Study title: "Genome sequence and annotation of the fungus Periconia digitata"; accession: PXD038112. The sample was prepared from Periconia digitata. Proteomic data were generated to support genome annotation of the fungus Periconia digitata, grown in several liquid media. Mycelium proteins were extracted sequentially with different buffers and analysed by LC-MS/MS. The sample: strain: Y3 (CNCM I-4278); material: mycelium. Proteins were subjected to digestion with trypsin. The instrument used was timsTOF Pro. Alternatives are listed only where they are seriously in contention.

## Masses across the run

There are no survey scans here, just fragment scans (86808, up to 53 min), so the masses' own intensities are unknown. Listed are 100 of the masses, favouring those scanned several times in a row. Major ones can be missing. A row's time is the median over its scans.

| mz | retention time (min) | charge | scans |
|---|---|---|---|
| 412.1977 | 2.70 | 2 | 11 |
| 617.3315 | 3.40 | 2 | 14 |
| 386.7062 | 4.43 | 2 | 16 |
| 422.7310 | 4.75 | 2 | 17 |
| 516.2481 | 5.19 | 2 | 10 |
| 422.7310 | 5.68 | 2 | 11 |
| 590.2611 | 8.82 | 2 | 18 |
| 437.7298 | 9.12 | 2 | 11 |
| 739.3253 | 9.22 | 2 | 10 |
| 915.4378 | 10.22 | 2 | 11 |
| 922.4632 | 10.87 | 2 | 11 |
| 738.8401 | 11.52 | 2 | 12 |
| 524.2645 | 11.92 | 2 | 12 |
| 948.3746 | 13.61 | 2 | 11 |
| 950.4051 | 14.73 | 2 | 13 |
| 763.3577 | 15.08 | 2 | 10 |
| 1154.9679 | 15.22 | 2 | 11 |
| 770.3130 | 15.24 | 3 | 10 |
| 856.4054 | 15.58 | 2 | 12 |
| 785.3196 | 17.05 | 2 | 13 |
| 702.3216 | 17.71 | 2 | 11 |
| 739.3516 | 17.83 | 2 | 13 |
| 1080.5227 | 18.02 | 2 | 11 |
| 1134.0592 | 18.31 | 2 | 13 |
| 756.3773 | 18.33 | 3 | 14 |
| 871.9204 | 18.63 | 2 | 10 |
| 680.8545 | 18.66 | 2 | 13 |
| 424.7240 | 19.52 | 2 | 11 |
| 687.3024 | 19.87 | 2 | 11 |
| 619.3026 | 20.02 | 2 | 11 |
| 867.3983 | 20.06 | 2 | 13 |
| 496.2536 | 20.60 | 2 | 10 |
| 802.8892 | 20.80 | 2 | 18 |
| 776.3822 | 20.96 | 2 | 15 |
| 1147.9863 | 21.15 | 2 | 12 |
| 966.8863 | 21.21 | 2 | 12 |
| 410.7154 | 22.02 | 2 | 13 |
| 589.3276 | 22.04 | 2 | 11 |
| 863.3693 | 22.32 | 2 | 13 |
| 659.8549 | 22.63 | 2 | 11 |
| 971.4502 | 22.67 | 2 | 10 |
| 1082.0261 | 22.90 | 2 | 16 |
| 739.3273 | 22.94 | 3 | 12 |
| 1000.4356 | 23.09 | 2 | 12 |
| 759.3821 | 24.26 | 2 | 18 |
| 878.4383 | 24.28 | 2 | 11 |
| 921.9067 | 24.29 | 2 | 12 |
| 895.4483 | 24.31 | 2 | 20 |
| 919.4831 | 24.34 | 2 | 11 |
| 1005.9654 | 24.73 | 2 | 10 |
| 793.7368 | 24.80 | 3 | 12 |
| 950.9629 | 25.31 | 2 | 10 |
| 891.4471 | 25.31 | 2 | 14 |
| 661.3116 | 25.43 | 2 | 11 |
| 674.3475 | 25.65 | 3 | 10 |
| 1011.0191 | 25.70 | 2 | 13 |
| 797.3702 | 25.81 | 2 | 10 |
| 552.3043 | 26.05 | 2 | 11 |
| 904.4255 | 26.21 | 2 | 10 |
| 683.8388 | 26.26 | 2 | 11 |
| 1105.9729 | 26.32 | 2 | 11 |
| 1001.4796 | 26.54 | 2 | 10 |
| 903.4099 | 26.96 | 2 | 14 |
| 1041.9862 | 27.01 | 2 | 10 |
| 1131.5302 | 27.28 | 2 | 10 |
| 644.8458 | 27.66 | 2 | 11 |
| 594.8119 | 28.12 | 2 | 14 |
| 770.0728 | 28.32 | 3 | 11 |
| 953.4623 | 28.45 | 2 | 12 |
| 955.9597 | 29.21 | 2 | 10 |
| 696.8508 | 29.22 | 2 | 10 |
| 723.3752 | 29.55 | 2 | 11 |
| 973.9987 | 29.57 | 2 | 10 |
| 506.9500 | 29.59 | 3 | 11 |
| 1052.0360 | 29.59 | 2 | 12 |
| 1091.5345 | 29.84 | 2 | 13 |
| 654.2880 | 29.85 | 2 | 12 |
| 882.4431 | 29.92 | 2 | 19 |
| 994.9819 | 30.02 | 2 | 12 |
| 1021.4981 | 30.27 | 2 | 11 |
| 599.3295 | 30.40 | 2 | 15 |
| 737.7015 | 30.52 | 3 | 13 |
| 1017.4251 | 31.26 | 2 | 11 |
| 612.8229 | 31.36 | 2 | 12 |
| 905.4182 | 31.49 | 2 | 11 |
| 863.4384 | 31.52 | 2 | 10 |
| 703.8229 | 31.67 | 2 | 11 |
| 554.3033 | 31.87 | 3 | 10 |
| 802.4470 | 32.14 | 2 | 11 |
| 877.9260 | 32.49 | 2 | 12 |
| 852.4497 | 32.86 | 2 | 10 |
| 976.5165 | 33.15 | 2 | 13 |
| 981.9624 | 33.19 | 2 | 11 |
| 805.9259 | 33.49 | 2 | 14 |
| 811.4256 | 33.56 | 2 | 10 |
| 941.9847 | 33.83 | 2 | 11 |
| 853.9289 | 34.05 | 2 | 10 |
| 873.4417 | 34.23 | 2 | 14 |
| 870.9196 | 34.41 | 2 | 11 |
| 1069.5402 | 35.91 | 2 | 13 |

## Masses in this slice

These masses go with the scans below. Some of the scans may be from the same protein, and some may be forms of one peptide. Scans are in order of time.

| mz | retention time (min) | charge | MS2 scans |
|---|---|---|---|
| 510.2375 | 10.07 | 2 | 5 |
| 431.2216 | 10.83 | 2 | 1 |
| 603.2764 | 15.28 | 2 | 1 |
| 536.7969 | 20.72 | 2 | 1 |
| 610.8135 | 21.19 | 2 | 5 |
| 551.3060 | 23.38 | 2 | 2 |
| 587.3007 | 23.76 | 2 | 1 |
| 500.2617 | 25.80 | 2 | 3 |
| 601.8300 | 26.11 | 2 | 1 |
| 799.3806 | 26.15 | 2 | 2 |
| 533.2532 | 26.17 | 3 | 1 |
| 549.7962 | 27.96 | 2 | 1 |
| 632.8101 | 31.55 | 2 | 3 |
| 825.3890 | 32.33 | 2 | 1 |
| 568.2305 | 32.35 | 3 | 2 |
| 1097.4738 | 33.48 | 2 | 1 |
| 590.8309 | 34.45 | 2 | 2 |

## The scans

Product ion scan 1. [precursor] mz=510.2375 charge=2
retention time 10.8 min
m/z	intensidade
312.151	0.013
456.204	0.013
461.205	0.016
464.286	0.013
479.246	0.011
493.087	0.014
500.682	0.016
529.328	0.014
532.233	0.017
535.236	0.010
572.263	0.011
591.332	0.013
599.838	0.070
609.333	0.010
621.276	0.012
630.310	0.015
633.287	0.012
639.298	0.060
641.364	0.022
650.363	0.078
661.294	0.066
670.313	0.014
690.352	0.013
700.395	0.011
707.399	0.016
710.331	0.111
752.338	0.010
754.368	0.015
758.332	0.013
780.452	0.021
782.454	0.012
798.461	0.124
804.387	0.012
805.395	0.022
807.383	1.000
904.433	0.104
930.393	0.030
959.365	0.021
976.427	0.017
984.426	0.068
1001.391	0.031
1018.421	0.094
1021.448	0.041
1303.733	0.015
Peak labels: 639.298: y5 | 710.331: y6 +A | 807.383: y7 +P | 904.433: y8 +P | 621.276: y5-H2O | 461.205: int(PAEY)
Hits: {"DPPAEYAEK": "98%"}

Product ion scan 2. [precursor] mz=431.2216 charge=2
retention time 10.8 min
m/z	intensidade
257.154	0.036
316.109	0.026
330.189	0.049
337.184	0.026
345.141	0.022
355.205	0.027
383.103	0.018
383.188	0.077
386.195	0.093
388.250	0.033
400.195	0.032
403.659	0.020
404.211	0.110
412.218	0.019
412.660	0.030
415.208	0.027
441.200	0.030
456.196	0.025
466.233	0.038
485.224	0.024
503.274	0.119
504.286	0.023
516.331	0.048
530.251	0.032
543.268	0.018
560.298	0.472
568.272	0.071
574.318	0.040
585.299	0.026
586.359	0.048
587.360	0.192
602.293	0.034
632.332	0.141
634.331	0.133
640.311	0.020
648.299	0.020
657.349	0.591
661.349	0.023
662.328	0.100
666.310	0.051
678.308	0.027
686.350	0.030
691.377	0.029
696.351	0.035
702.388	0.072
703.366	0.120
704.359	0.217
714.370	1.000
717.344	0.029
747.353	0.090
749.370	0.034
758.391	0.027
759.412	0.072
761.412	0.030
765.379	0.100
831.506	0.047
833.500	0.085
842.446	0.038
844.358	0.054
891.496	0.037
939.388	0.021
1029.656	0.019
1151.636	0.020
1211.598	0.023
Peak labels: 404.211: y3 +EQK | 503.274: y4 +V | 560.298: y5 +G | 657.349: y6 +P | 714.370: y7 +G | 386.195: y3-H2O | 543.268: y5-NH3 | 383.188: int(PGVE)
Hits: {"FGPGVEQK": "99%"}

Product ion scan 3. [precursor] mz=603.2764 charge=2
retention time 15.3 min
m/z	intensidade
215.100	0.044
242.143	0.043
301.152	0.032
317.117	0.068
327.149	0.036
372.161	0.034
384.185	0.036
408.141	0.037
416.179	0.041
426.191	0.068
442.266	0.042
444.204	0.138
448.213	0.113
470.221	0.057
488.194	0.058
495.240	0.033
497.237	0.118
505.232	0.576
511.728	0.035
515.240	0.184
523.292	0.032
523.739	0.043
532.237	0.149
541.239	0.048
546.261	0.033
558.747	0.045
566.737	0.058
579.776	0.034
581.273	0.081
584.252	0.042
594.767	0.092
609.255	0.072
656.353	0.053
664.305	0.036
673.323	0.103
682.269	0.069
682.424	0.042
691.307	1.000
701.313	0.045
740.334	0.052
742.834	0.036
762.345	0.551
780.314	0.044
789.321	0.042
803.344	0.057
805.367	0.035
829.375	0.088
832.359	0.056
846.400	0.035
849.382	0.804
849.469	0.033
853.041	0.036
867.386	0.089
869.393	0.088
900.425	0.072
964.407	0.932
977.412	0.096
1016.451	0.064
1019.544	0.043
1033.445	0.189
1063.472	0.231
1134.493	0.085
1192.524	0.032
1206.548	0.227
Peak labels: 448.213: y4 | 505.232: y5 +G | 691.307: y6 +W | 762.345: y7 +A | 849.382: y8 +S | 964.407: y9 +D | 1063.472: y10 +V | 532.237: y10 2+ | 1134.493: y11 +A | 242.143: b3 +AAV | 444.204: b5 +DS | 515.240: b6 +A | 701.313: b7 +W | 832.359: y8-NH3 | 558.747: y11-H2O 2+ | 426.191: b5-H2O | 497.237: b6-H2O | 740.334: b8-H2O | 673.323: a7 | 594.767: precursor-NH3 2+ | 215.100: int(VD) | 372.161: int(AWGG)
Hits: {"AAVDSAWGGESR": "99%"}

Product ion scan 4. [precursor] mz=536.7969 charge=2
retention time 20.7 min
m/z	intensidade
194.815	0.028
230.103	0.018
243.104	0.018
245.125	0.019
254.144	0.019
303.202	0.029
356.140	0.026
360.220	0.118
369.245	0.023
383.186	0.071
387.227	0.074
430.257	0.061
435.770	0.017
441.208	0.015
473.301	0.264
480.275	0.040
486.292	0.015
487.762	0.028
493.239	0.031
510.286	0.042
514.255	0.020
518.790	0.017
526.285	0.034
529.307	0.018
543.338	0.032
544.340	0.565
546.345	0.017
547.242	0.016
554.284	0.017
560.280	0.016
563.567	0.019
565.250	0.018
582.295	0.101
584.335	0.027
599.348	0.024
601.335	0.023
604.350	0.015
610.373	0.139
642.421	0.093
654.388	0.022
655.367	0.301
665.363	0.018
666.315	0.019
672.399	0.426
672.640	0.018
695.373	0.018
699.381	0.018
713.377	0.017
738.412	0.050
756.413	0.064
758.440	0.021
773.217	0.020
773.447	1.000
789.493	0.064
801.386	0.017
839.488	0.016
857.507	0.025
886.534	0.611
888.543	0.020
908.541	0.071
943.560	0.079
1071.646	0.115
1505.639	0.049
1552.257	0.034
Peak labels: 303.202: y3 +GVK | 360.220: y4 +G | 473.301: y5 +I | 544.340: y6 +A | 672.399: y7 +Q | 773.447: y8 +T | 387.227: y8 2+ | 886.534: y9 +I | 943.560: y10 +G | 713.377: b7 | 655.367: y7-NH3 | 756.413: y8-NH3 | 383.186: b4-H2O | 582.295: b6-H2O | 695.373: b7-H2O
Hits: {"EGITQAIGGVK": "99%"}

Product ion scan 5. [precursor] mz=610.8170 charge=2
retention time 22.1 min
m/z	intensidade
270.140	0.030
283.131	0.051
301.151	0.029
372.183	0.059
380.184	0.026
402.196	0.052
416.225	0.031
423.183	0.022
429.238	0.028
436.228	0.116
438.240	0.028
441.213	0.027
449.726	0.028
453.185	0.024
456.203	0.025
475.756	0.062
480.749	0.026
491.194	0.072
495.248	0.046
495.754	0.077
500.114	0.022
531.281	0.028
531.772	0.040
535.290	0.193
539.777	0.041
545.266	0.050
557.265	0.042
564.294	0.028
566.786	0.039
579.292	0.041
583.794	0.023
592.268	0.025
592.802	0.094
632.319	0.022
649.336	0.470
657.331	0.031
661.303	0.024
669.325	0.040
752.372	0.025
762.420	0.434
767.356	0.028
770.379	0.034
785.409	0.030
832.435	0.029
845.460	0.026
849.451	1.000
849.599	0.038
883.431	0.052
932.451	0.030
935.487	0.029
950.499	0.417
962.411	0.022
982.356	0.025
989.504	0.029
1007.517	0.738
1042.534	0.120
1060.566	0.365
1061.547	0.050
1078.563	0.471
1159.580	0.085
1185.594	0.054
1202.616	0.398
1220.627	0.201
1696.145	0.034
Peak labels: 436.228: y3 +NFR | 535.290: y4 +V | 649.336: y5 +N | 762.420: y6 +L | 849.451: y7 +S | 950.499: y8 +T | 475.756: y8 2+ | 1007.517: y9 +G | 1078.563: y10 +A | 539.777: y10 2+ | 372.183: b5 | 785.409: b9 | 632.319: y5-NH3 | 832.435: y7-NH3 | 416.225: y7-H2O 2+ | 989.504: y9-H2O | 495.754: y9-NH3 2+ | 566.786: y11-NH3 2+ | 441.213: b6-H2O | 669.325: b8-NH3 | 1220.627: precursor | 301.151: int(AAGT)
Hits: {"AAAGTSLNVNFR": "99%"}

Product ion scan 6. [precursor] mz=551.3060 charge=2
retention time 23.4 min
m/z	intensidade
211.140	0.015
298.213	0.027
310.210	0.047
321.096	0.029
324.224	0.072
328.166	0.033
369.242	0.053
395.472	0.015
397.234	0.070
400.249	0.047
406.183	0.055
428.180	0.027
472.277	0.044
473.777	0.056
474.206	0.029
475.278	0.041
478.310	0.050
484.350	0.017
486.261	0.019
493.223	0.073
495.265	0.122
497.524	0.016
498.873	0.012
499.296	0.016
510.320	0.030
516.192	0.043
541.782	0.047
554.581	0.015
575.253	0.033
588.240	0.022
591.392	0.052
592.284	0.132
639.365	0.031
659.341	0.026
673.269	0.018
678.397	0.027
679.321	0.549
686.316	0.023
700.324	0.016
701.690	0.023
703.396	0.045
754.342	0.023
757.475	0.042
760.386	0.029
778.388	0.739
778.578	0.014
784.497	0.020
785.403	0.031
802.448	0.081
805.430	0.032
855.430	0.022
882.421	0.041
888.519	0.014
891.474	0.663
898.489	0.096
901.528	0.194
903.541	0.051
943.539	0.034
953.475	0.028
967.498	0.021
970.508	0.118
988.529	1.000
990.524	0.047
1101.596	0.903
Peak labels: 406.183: y4 | 493.223: y5 +S | 592.284: y6 +V | 679.321: y7 +S | 778.388: y8 +V | 891.474: y9 +L | 988.529: y10 +P | 211.140: b2 +IP | 324.224: b3 +L | 510.320: b5 +VS | 898.489: b9 | 575.253: y6-NH3 | 760.386: y8-H2O | 970.508: y10-H2O | 486.261: y10-NH3 2+ | 591.392: b6-H2O | 310.210: int(PLV)
Hits: {"IPLVSVSSDGK": "99%"}

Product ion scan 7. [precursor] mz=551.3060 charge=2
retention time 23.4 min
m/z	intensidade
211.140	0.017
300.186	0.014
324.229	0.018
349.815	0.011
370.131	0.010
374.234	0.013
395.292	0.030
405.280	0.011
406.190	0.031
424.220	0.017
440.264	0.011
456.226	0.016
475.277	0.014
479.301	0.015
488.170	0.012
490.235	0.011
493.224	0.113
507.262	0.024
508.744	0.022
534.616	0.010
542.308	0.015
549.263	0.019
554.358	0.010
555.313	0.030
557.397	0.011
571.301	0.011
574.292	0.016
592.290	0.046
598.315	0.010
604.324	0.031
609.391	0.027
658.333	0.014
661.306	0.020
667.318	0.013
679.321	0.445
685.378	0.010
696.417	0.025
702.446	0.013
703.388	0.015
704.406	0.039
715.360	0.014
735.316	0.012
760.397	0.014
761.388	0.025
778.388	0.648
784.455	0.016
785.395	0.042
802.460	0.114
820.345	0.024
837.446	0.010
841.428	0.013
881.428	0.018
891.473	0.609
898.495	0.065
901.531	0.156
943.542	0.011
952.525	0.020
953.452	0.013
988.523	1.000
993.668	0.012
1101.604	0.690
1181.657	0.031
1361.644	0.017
The same precursor as scan 6 and at about the same time. Shared peaks include that scan's b3, y4, y5, y6, y7, y8, y9 and y10.
Peak labels: 406.190: y4 | 493.224: y5 +S | 592.290: y6 +V | 679.321: y7 +S | 778.388: y8 +V | 891.473: y9 +L | 988.523: y10 +P | 211.140: b2 +IP | 324.229: b3 +L | 609.391: b6 +VSV | 696.417: b7 +S | 661.306: y7-H2O | 405.280: b4-H2O | 542.308: precursor-H2O 2+ | 1101.604: precursor
Hits: {"IPLVSVSSDGK": "99%"}

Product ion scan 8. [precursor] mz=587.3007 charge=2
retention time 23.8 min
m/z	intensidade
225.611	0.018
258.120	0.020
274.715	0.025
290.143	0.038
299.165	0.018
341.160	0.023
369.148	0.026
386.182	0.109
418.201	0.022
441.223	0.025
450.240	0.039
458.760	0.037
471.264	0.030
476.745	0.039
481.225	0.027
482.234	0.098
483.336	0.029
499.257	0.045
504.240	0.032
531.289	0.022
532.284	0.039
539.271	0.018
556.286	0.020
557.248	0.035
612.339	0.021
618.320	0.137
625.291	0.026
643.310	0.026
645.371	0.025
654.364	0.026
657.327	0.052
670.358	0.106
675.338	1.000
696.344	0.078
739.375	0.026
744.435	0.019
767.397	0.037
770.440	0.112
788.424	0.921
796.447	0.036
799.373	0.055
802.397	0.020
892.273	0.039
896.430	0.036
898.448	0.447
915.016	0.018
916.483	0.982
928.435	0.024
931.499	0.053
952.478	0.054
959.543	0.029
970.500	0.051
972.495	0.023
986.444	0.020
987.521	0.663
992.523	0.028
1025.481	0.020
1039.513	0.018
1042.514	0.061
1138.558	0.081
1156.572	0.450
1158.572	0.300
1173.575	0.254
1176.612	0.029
Peak labels: 290.143: y2 +DR | 418.201: y3 +Q | 531.289: y4 +L | 618.320: y5 +S | 675.338: y6 +G | 788.424: y7 +L | 916.483: y8 +Q | 987.521: y9 +A | 258.120: b2 +WA | 386.182: b3 +Q | 499.257: b4 +L | 556.286: b5 +G | 643.310: b6 +S | 657.327: y6-H2O | 450.240: y8-NH3 2+ | 970.500: y9-NH3 | 482.234: b4-NH3 | 739.375: b7-NH3
Hits: {"WAQLGSLQDR": "99%"}

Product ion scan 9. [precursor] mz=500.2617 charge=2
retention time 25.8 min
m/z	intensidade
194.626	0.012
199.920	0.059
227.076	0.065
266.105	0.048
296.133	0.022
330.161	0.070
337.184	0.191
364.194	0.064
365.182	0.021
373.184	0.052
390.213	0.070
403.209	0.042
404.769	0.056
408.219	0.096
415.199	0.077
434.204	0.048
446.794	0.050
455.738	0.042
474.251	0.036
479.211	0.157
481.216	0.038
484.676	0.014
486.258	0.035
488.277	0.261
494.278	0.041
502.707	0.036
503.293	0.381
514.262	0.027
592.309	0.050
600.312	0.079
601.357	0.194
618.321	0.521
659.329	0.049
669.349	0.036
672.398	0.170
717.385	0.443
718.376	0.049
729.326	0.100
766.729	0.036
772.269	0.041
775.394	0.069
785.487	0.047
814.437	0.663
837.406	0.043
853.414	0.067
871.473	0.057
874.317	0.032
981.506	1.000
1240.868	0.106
Peak labels: 390.213: y3 +WGK | 503.293: y4 +I | 618.321: y5 +D | 717.385: y6 +V | 814.437: y7 +P | 871.473: y8 +G | 853.414: b8 | 373.184: y3-NH3 | 486.258: y4-NH3 | 600.312: y5-H2O | 364.194: b4-H2O | 365.182: b4-NH3 | 592.309: b6-H2O | 514.262: int(VDIW)
Hits: {"QGPVDIWGK": "99%"}

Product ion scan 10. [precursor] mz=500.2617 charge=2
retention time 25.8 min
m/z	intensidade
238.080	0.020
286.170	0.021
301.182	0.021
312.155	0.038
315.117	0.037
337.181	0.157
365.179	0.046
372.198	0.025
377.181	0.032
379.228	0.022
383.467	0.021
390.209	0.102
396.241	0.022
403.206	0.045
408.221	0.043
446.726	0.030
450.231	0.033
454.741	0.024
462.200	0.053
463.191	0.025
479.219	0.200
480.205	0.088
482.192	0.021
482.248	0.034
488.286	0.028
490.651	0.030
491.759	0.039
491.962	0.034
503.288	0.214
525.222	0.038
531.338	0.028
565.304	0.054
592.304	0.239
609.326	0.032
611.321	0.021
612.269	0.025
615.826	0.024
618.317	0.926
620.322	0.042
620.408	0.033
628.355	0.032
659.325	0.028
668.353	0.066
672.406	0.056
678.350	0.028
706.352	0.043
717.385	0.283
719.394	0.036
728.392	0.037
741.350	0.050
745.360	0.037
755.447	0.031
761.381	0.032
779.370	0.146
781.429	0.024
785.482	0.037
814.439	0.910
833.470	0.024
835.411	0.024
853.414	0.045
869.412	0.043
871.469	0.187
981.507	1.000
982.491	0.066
Same precursor as scan 9 and at about the same time. The peaks in common include that scan's b8, y3, y4, y5, y6, y7 and y8.
Peak labels: 390.209: y3 +WGK | 503.288: y4 +I | 618.317: y5 +D | 717.385: y6 +V | 814.439: y7 +P | 871.469: y8 +G | 853.414: b8 | 372.198: y3-H2O | 365.179: b4-NH3 | 479.219: b5-H2O | 480.205: b5-NH3 | 592.304: b6-H2O | 779.370: b7-NH3 | 835.411: b8-H2O
Hits: {"QGPVDIWGK": "99%"}

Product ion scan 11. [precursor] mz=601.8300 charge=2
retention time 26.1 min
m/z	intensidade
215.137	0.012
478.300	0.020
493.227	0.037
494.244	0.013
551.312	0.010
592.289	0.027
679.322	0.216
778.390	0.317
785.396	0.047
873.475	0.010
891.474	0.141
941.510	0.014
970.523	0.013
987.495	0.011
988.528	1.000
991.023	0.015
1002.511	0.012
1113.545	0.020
Compared with scan 6, this peptide measures about 101.05 Da heavier. The peaks in common include scan 6's y5, y6, y7, y8, y9 and y10.
Peak labels: 493.227: y5 | 592.289: y6 +V | 679.322: y7 +S | 778.390: y8 +V | 891.474: y9 +L | 988.528: y10 +P | 551.312: y11 2+ +I | 215.137: b2 +TI | 873.475: y9-H2O | 970.523: y10-H2O
Hits: {"TIPLVSVSSDGK": "99%"}

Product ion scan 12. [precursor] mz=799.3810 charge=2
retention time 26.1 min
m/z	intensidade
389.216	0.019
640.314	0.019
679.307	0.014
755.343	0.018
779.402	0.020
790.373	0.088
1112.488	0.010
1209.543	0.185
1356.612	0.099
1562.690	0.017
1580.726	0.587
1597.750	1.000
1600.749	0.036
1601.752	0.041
Peak labels: 640.314: y6 | 755.343: y7 +D | 1112.488: y10 +DEI | 1209.543: y11 +P | 1356.612: y12 +F | 389.216: b3 +QLF | 790.373: precursor-H2O 2+ | 1597.750: precursor
Hits: {"QLFPDEIDHAAADR": "90%"}

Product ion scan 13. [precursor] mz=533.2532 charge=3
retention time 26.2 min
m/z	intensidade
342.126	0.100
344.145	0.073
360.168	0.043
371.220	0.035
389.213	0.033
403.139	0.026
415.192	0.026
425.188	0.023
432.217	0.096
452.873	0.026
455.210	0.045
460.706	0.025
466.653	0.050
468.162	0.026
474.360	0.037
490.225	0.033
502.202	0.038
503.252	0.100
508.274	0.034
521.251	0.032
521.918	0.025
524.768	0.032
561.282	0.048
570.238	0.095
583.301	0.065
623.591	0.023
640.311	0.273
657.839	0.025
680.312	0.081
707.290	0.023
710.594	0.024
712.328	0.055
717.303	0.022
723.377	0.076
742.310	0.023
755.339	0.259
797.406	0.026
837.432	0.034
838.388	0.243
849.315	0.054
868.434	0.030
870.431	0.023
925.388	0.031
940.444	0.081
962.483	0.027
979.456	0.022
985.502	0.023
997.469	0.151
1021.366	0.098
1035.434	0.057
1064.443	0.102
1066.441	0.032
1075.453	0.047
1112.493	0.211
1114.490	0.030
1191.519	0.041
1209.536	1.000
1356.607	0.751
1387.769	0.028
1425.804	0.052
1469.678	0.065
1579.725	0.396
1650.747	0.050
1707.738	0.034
Same neutral mass as scan 12, at another charge and at about the same time. Recurring here: that scan's b3, y6, y7, y10, y11 and y12.
Peak labels: 432.217: y4 | 503.252: y5 +A | 640.311: y6 +H | 755.339: y7 +D | 868.434: y8 +I | 997.469: y9 +E | 1112.493: y10 +D | 1209.536: y11 +P | 1356.607: y12 +F | 452.873: y12 3+ | 1469.678: y13 +L | 389.213: b3 +QLF | 712.328: b13 2+ | 415.192: y4-NH3 | 979.456: y9-H2O | 490.225: y9-H2O 2+ | 1191.519: y11-H2O | 940.444: b8-H2O | 342.126: int(PDE) | 455.210: int(PDEI) | 570.238: int(PDEID) | 707.290: int(PDEIDH)
Hits: {"QLFPDEIDHAAADR": "99%"}

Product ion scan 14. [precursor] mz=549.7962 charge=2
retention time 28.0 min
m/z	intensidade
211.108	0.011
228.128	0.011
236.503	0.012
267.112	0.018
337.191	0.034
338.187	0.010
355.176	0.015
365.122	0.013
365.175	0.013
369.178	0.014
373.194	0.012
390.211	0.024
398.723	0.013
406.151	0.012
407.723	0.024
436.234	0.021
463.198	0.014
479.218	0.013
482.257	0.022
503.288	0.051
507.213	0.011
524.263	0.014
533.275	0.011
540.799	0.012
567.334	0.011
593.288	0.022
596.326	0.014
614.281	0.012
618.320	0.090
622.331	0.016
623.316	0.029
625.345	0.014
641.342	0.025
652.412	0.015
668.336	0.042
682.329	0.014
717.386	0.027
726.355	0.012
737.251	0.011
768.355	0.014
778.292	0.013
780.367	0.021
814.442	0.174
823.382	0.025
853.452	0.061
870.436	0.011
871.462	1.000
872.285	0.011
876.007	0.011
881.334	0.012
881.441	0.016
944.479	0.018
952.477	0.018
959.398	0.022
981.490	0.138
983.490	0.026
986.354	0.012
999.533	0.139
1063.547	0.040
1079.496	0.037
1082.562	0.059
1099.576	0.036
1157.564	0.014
Compared with scan 9, this peptide measures about 99.07 Da heavier. Shared peaks include that scan's y3, y4, y5, y6, y7 and y8. Shifted by that mass: scan 9's b8 to 952.477 (b9 here).
Peak labels: 390.211: y3 +WGK | 503.288: y4 +I | 618.320: y5 +D | 717.386: y6 +V | 814.442: y7 +P | 407.723: y7 2+ | 871.462: y8 +G | 436.234: y8 2+ | 952.477: b9 | 398.723: y7-H2O 2+ | 853.452: y8-H2O | 211.108: b2-NH3 | 365.175: b4-NH3 | 540.799: precursor-H2O 2+ | 668.336: int(PVDIWG)
Hits: {"VQGPVDIWGK": "99%"}

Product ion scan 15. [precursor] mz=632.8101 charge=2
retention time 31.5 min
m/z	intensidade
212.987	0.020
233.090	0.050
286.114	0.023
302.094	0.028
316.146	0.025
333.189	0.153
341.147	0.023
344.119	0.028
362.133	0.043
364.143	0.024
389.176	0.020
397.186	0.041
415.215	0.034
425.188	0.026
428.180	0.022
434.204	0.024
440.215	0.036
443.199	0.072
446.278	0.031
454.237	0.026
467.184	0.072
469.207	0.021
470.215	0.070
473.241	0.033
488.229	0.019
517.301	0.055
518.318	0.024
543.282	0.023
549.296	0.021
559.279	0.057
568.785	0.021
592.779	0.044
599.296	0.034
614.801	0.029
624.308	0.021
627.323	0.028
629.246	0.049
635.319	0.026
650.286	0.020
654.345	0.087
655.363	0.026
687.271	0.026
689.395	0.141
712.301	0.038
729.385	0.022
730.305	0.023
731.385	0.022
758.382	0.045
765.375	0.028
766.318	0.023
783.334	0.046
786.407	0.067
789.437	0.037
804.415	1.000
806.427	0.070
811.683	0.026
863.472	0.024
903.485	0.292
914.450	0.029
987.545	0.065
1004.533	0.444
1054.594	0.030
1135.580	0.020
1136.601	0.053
Peak labels: 333.189: y2 +WK | 446.278: y3 +I | 517.301: y4 +A | 689.395: y6 +AT | 804.415: y7 +D | 903.485: y8 +V | 1004.533: y9 +T | 1135.580: y10 +M | 362.133: b3 +EMT | 786.407: y7-H2O | 559.279: y10-H2O 2+ | 344.119: b3-H2O | 443.199: b4-H2O | 629.246: b6-H2O | 730.305: b7-H2O | 233.090: a2 | 624.308: precursor-NH3 2+ | 316.146: int(TVD)
Hits: {"EMTVDATAIWK": "99%"}

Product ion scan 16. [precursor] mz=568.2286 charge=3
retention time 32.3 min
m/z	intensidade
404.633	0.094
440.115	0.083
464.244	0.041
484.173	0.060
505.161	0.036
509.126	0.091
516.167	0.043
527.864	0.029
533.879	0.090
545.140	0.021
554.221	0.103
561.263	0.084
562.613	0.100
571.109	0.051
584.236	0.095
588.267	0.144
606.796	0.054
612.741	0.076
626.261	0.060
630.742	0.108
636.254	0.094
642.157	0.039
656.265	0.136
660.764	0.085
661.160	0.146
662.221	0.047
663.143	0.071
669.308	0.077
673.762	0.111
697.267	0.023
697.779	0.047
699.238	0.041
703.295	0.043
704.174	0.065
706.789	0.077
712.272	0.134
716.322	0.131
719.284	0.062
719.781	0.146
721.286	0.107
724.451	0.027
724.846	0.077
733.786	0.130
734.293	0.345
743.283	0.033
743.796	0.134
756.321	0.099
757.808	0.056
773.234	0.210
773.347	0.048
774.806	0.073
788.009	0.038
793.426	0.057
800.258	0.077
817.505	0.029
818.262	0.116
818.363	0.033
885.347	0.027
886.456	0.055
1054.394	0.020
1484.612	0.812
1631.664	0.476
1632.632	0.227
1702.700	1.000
Peak labels: 588.267: y4 | 716.322: y5 +Q | 773.347: y6 +G | 886.456: y7 +L | 584.236: y9 2+ +D(fe)L | 1484.612: y12 +EST | 1631.664: y13 +F | 704.174: b6 | 756.321: y6-NH3 | 733.786: y12-H2O 2+ | 734.293: y12-NH3 2+ | 1702.700: precursor
Hits: {"AFESTDLLGQYYSR plus an iron(III) ion in place of three protons (+52.911 Da), site not determined": "90%"}

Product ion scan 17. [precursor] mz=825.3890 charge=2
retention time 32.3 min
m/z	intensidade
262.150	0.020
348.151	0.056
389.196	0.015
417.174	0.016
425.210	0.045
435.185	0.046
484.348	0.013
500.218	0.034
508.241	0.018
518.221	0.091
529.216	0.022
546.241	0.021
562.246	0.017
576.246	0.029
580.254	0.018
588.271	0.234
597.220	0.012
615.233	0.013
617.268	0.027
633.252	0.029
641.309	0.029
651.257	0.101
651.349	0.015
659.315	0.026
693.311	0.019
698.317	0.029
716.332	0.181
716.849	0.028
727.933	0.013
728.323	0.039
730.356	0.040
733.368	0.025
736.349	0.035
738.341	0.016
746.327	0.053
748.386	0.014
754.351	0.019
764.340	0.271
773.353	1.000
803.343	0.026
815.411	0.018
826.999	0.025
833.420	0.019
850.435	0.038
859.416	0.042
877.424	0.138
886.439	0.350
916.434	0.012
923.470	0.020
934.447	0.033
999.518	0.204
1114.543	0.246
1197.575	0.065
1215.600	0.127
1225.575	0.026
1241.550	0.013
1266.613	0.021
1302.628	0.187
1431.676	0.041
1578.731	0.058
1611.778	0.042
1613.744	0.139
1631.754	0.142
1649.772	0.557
Against scan 16, this peptide measures about 52.90 Da lighter. Recurring here: that scan's y4, y5, y6 and y7. Shifted by that mass: that scan's y13 to 1578.731.
Peak labels: 262.150: y2 +SR | 425.210: y3 +Y | 588.271: y4 +Y | 716.332: y5 +Q | 773.353: y6 +G | 886.439: y7 +L | 999.518: y8 +L | 1114.543: y9 +D | 1215.600: y10 +T | 1302.628: y11 +S | 1431.676: y12 +E | 1578.731: y13 +F | 348.151: b3 +AFE | 435.185: b4 +S | 651.257: b6 +TD | 764.340: b7 +L | 877.424: b8 +L | 934.447: b9 +G | 1225.575: b11 +QY | 698.317: y5-H2O | 1197.575: y10-H2O | 417.174: b4-H2O | 518.221: b5-H2O | 633.252: b6-H2O | 746.327: b7-H2O | 859.416: b8-H2O | 916.434: b9-H2O | 736.349: a7 | 1649.772: precursor
Hits: {"AFESTDLLGQYYSR": "99%"}

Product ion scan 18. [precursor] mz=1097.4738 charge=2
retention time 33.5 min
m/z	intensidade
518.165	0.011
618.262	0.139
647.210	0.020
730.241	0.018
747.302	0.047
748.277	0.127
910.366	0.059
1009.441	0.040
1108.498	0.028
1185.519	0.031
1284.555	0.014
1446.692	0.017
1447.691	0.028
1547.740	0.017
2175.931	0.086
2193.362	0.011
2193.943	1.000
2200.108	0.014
Peak labels: 618.262: y5 | 747.302: y6 +E | 910.366: y7 +Y | 1009.441: y8 +V | 1108.498: y9 +V | 1446.692: y12 +PLQ | 1547.740: y13 +T | 518.165: b5 | 647.210: b6 +E | 1185.519: b11 | 730.241: b7-H2O | 2193.943: precursor | 1447.691: y12 isotope
Hits: {"DGDETETPLQVVYEPADC(cam)R": "90%"}

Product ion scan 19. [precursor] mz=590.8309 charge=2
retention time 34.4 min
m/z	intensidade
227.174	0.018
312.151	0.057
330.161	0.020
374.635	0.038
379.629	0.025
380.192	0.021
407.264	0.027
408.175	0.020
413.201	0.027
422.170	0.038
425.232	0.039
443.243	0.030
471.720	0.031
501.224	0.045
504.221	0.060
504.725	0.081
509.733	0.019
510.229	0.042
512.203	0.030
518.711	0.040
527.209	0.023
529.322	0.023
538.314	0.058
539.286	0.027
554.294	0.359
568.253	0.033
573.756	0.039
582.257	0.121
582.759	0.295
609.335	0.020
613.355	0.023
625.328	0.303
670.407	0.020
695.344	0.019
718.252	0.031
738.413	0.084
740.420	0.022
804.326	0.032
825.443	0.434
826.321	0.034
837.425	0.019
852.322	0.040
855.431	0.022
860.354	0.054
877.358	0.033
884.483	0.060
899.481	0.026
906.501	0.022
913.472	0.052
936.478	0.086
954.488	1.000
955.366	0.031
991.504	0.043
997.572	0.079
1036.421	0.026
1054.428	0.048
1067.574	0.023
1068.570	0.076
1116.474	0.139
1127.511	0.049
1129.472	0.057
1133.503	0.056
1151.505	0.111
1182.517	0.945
Peak labels: 554.294: y4 | 625.328: y5 +A | 738.413: y6 +I | 825.443: y7 +S | 954.488: y8 +E | 1067.574: y9 +L | 227.174: b2 +LL | 443.243: b4 +ES | 936.478: y8-H2O | 425.232: b4-H2O | 538.314: b5-H2O | 312.151: int(LES-H2O) | 330.161: int(LES)
Hits: {"LLESIAPYFK": "99%"}

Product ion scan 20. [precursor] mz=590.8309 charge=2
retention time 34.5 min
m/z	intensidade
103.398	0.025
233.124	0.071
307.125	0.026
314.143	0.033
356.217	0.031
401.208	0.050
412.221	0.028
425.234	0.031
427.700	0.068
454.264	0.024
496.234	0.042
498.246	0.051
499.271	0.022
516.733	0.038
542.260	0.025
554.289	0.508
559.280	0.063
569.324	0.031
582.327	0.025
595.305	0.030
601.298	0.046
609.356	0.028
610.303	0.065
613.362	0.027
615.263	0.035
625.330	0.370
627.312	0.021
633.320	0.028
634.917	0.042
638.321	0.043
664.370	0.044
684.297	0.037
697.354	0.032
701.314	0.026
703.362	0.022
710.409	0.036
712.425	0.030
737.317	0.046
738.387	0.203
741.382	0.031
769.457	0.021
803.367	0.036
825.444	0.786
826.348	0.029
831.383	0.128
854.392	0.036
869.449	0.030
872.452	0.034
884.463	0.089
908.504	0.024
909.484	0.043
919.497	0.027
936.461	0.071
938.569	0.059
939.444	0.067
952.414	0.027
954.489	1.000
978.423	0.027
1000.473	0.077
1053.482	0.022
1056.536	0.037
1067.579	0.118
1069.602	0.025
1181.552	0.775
Same precursor as scan 19 and at about the same time. The peaks in common include scan 19's y4, y5, y7, y8 and y9.
Peak labels: 554.289: y4 | 625.330: y5 +A | 825.444: y7 +SI | 954.489: y8 +E | 1067.579: y9 +L | 356.217: b3 +LLE | 425.234: b4-H2O | 609.356: b6-H2O | 582.327: precursor-NH3 2+
Hits: {"LLESIAPYFK": "99%"}

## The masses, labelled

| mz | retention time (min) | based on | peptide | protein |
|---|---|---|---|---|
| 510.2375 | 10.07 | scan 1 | DPPAEYAEK | Tail specific protease domain-containing protein (A0A9W4UJK1) |
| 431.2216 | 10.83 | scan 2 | FGPGVEQK | Tail specific protease domain-containing protein (A0A9W4UJK1) |
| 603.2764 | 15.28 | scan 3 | AAVDSAWGGESR | Tail specific protease domain-containing protein (A0A9W4UJK1) |
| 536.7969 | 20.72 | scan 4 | EGITQAIGGVK | Tail specific protease domain-containing protein (A0A9W4UJK1) |
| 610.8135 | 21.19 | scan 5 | AAAGTSLNVNFR | Tail specific protease domain-containing protein (A0A9W4UJK1) |
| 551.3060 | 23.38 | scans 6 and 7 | IPLVSVSSDGK | Tail specific protease domain-containing protein (A0A9W4UJK1) |
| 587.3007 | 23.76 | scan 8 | WAQLGSLQDR | Tail specific protease domain-containing protein (A0A9W4UJK1) |
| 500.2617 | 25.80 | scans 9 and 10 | QGPVDIWGK | Tail specific protease domain-containing protein (A0A9W4UJK1) |
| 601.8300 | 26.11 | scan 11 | TIPLVSVSSDGK | Tail specific protease domain-containing protein (A0A9W4UJK1) |
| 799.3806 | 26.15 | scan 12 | QLFPDEIDHAAADR | Tail specific protease domain-containing protein (A0A9W4UJK1) |
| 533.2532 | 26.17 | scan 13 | QLFPDEIDHAAADR | Tail specific protease domain-containing protein (A0A9W4UJK1) |
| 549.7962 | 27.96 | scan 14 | VQGPVDIWGK | Tail specific protease domain-containing protein (A0A9W4UJK1) |
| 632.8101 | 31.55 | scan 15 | EMTVDATAIWK | Tail specific protease domain-containing protein (A0A9W4UJK1) |
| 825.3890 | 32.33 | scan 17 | AFESTDLLGQYYSR | Tail specific protease domain-containing protein (A0A9W4UJK1) |
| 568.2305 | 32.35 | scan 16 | AFESTDLLGQYYSR and an iron(III) ion in place of three protons (+52.911 Da), position not fixed by the fragments | Tail specific protease domain-containing protein (A0A9W4UJK1) |
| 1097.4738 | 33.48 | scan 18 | DGDETETPLQVVYEPADC(cam)R | Tail specific protease domain-containing protein (A0A9W4UJK1) |
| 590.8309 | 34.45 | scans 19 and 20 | LLESIAPYFK | Tail specific protease domain-containing protein (A0A9W4UJK1) |

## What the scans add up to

- Scans 1, 2, 3, 4, 5, 6, 7, 8, 9, 10, 11, 12, 13, 14, 15, 16, 17, 18, 19 and 20: 15 peptides of Tail specific protease domain-containing protein (PDIGIT_LOCUS8955, A0A9W4UJK1). These scans cover residues 74-83, 93-111, 162-173, 214-223, 417-430, 433-446, 496-503, 583-593, 641-652, 657-675 and 681-703 of its 766 residues.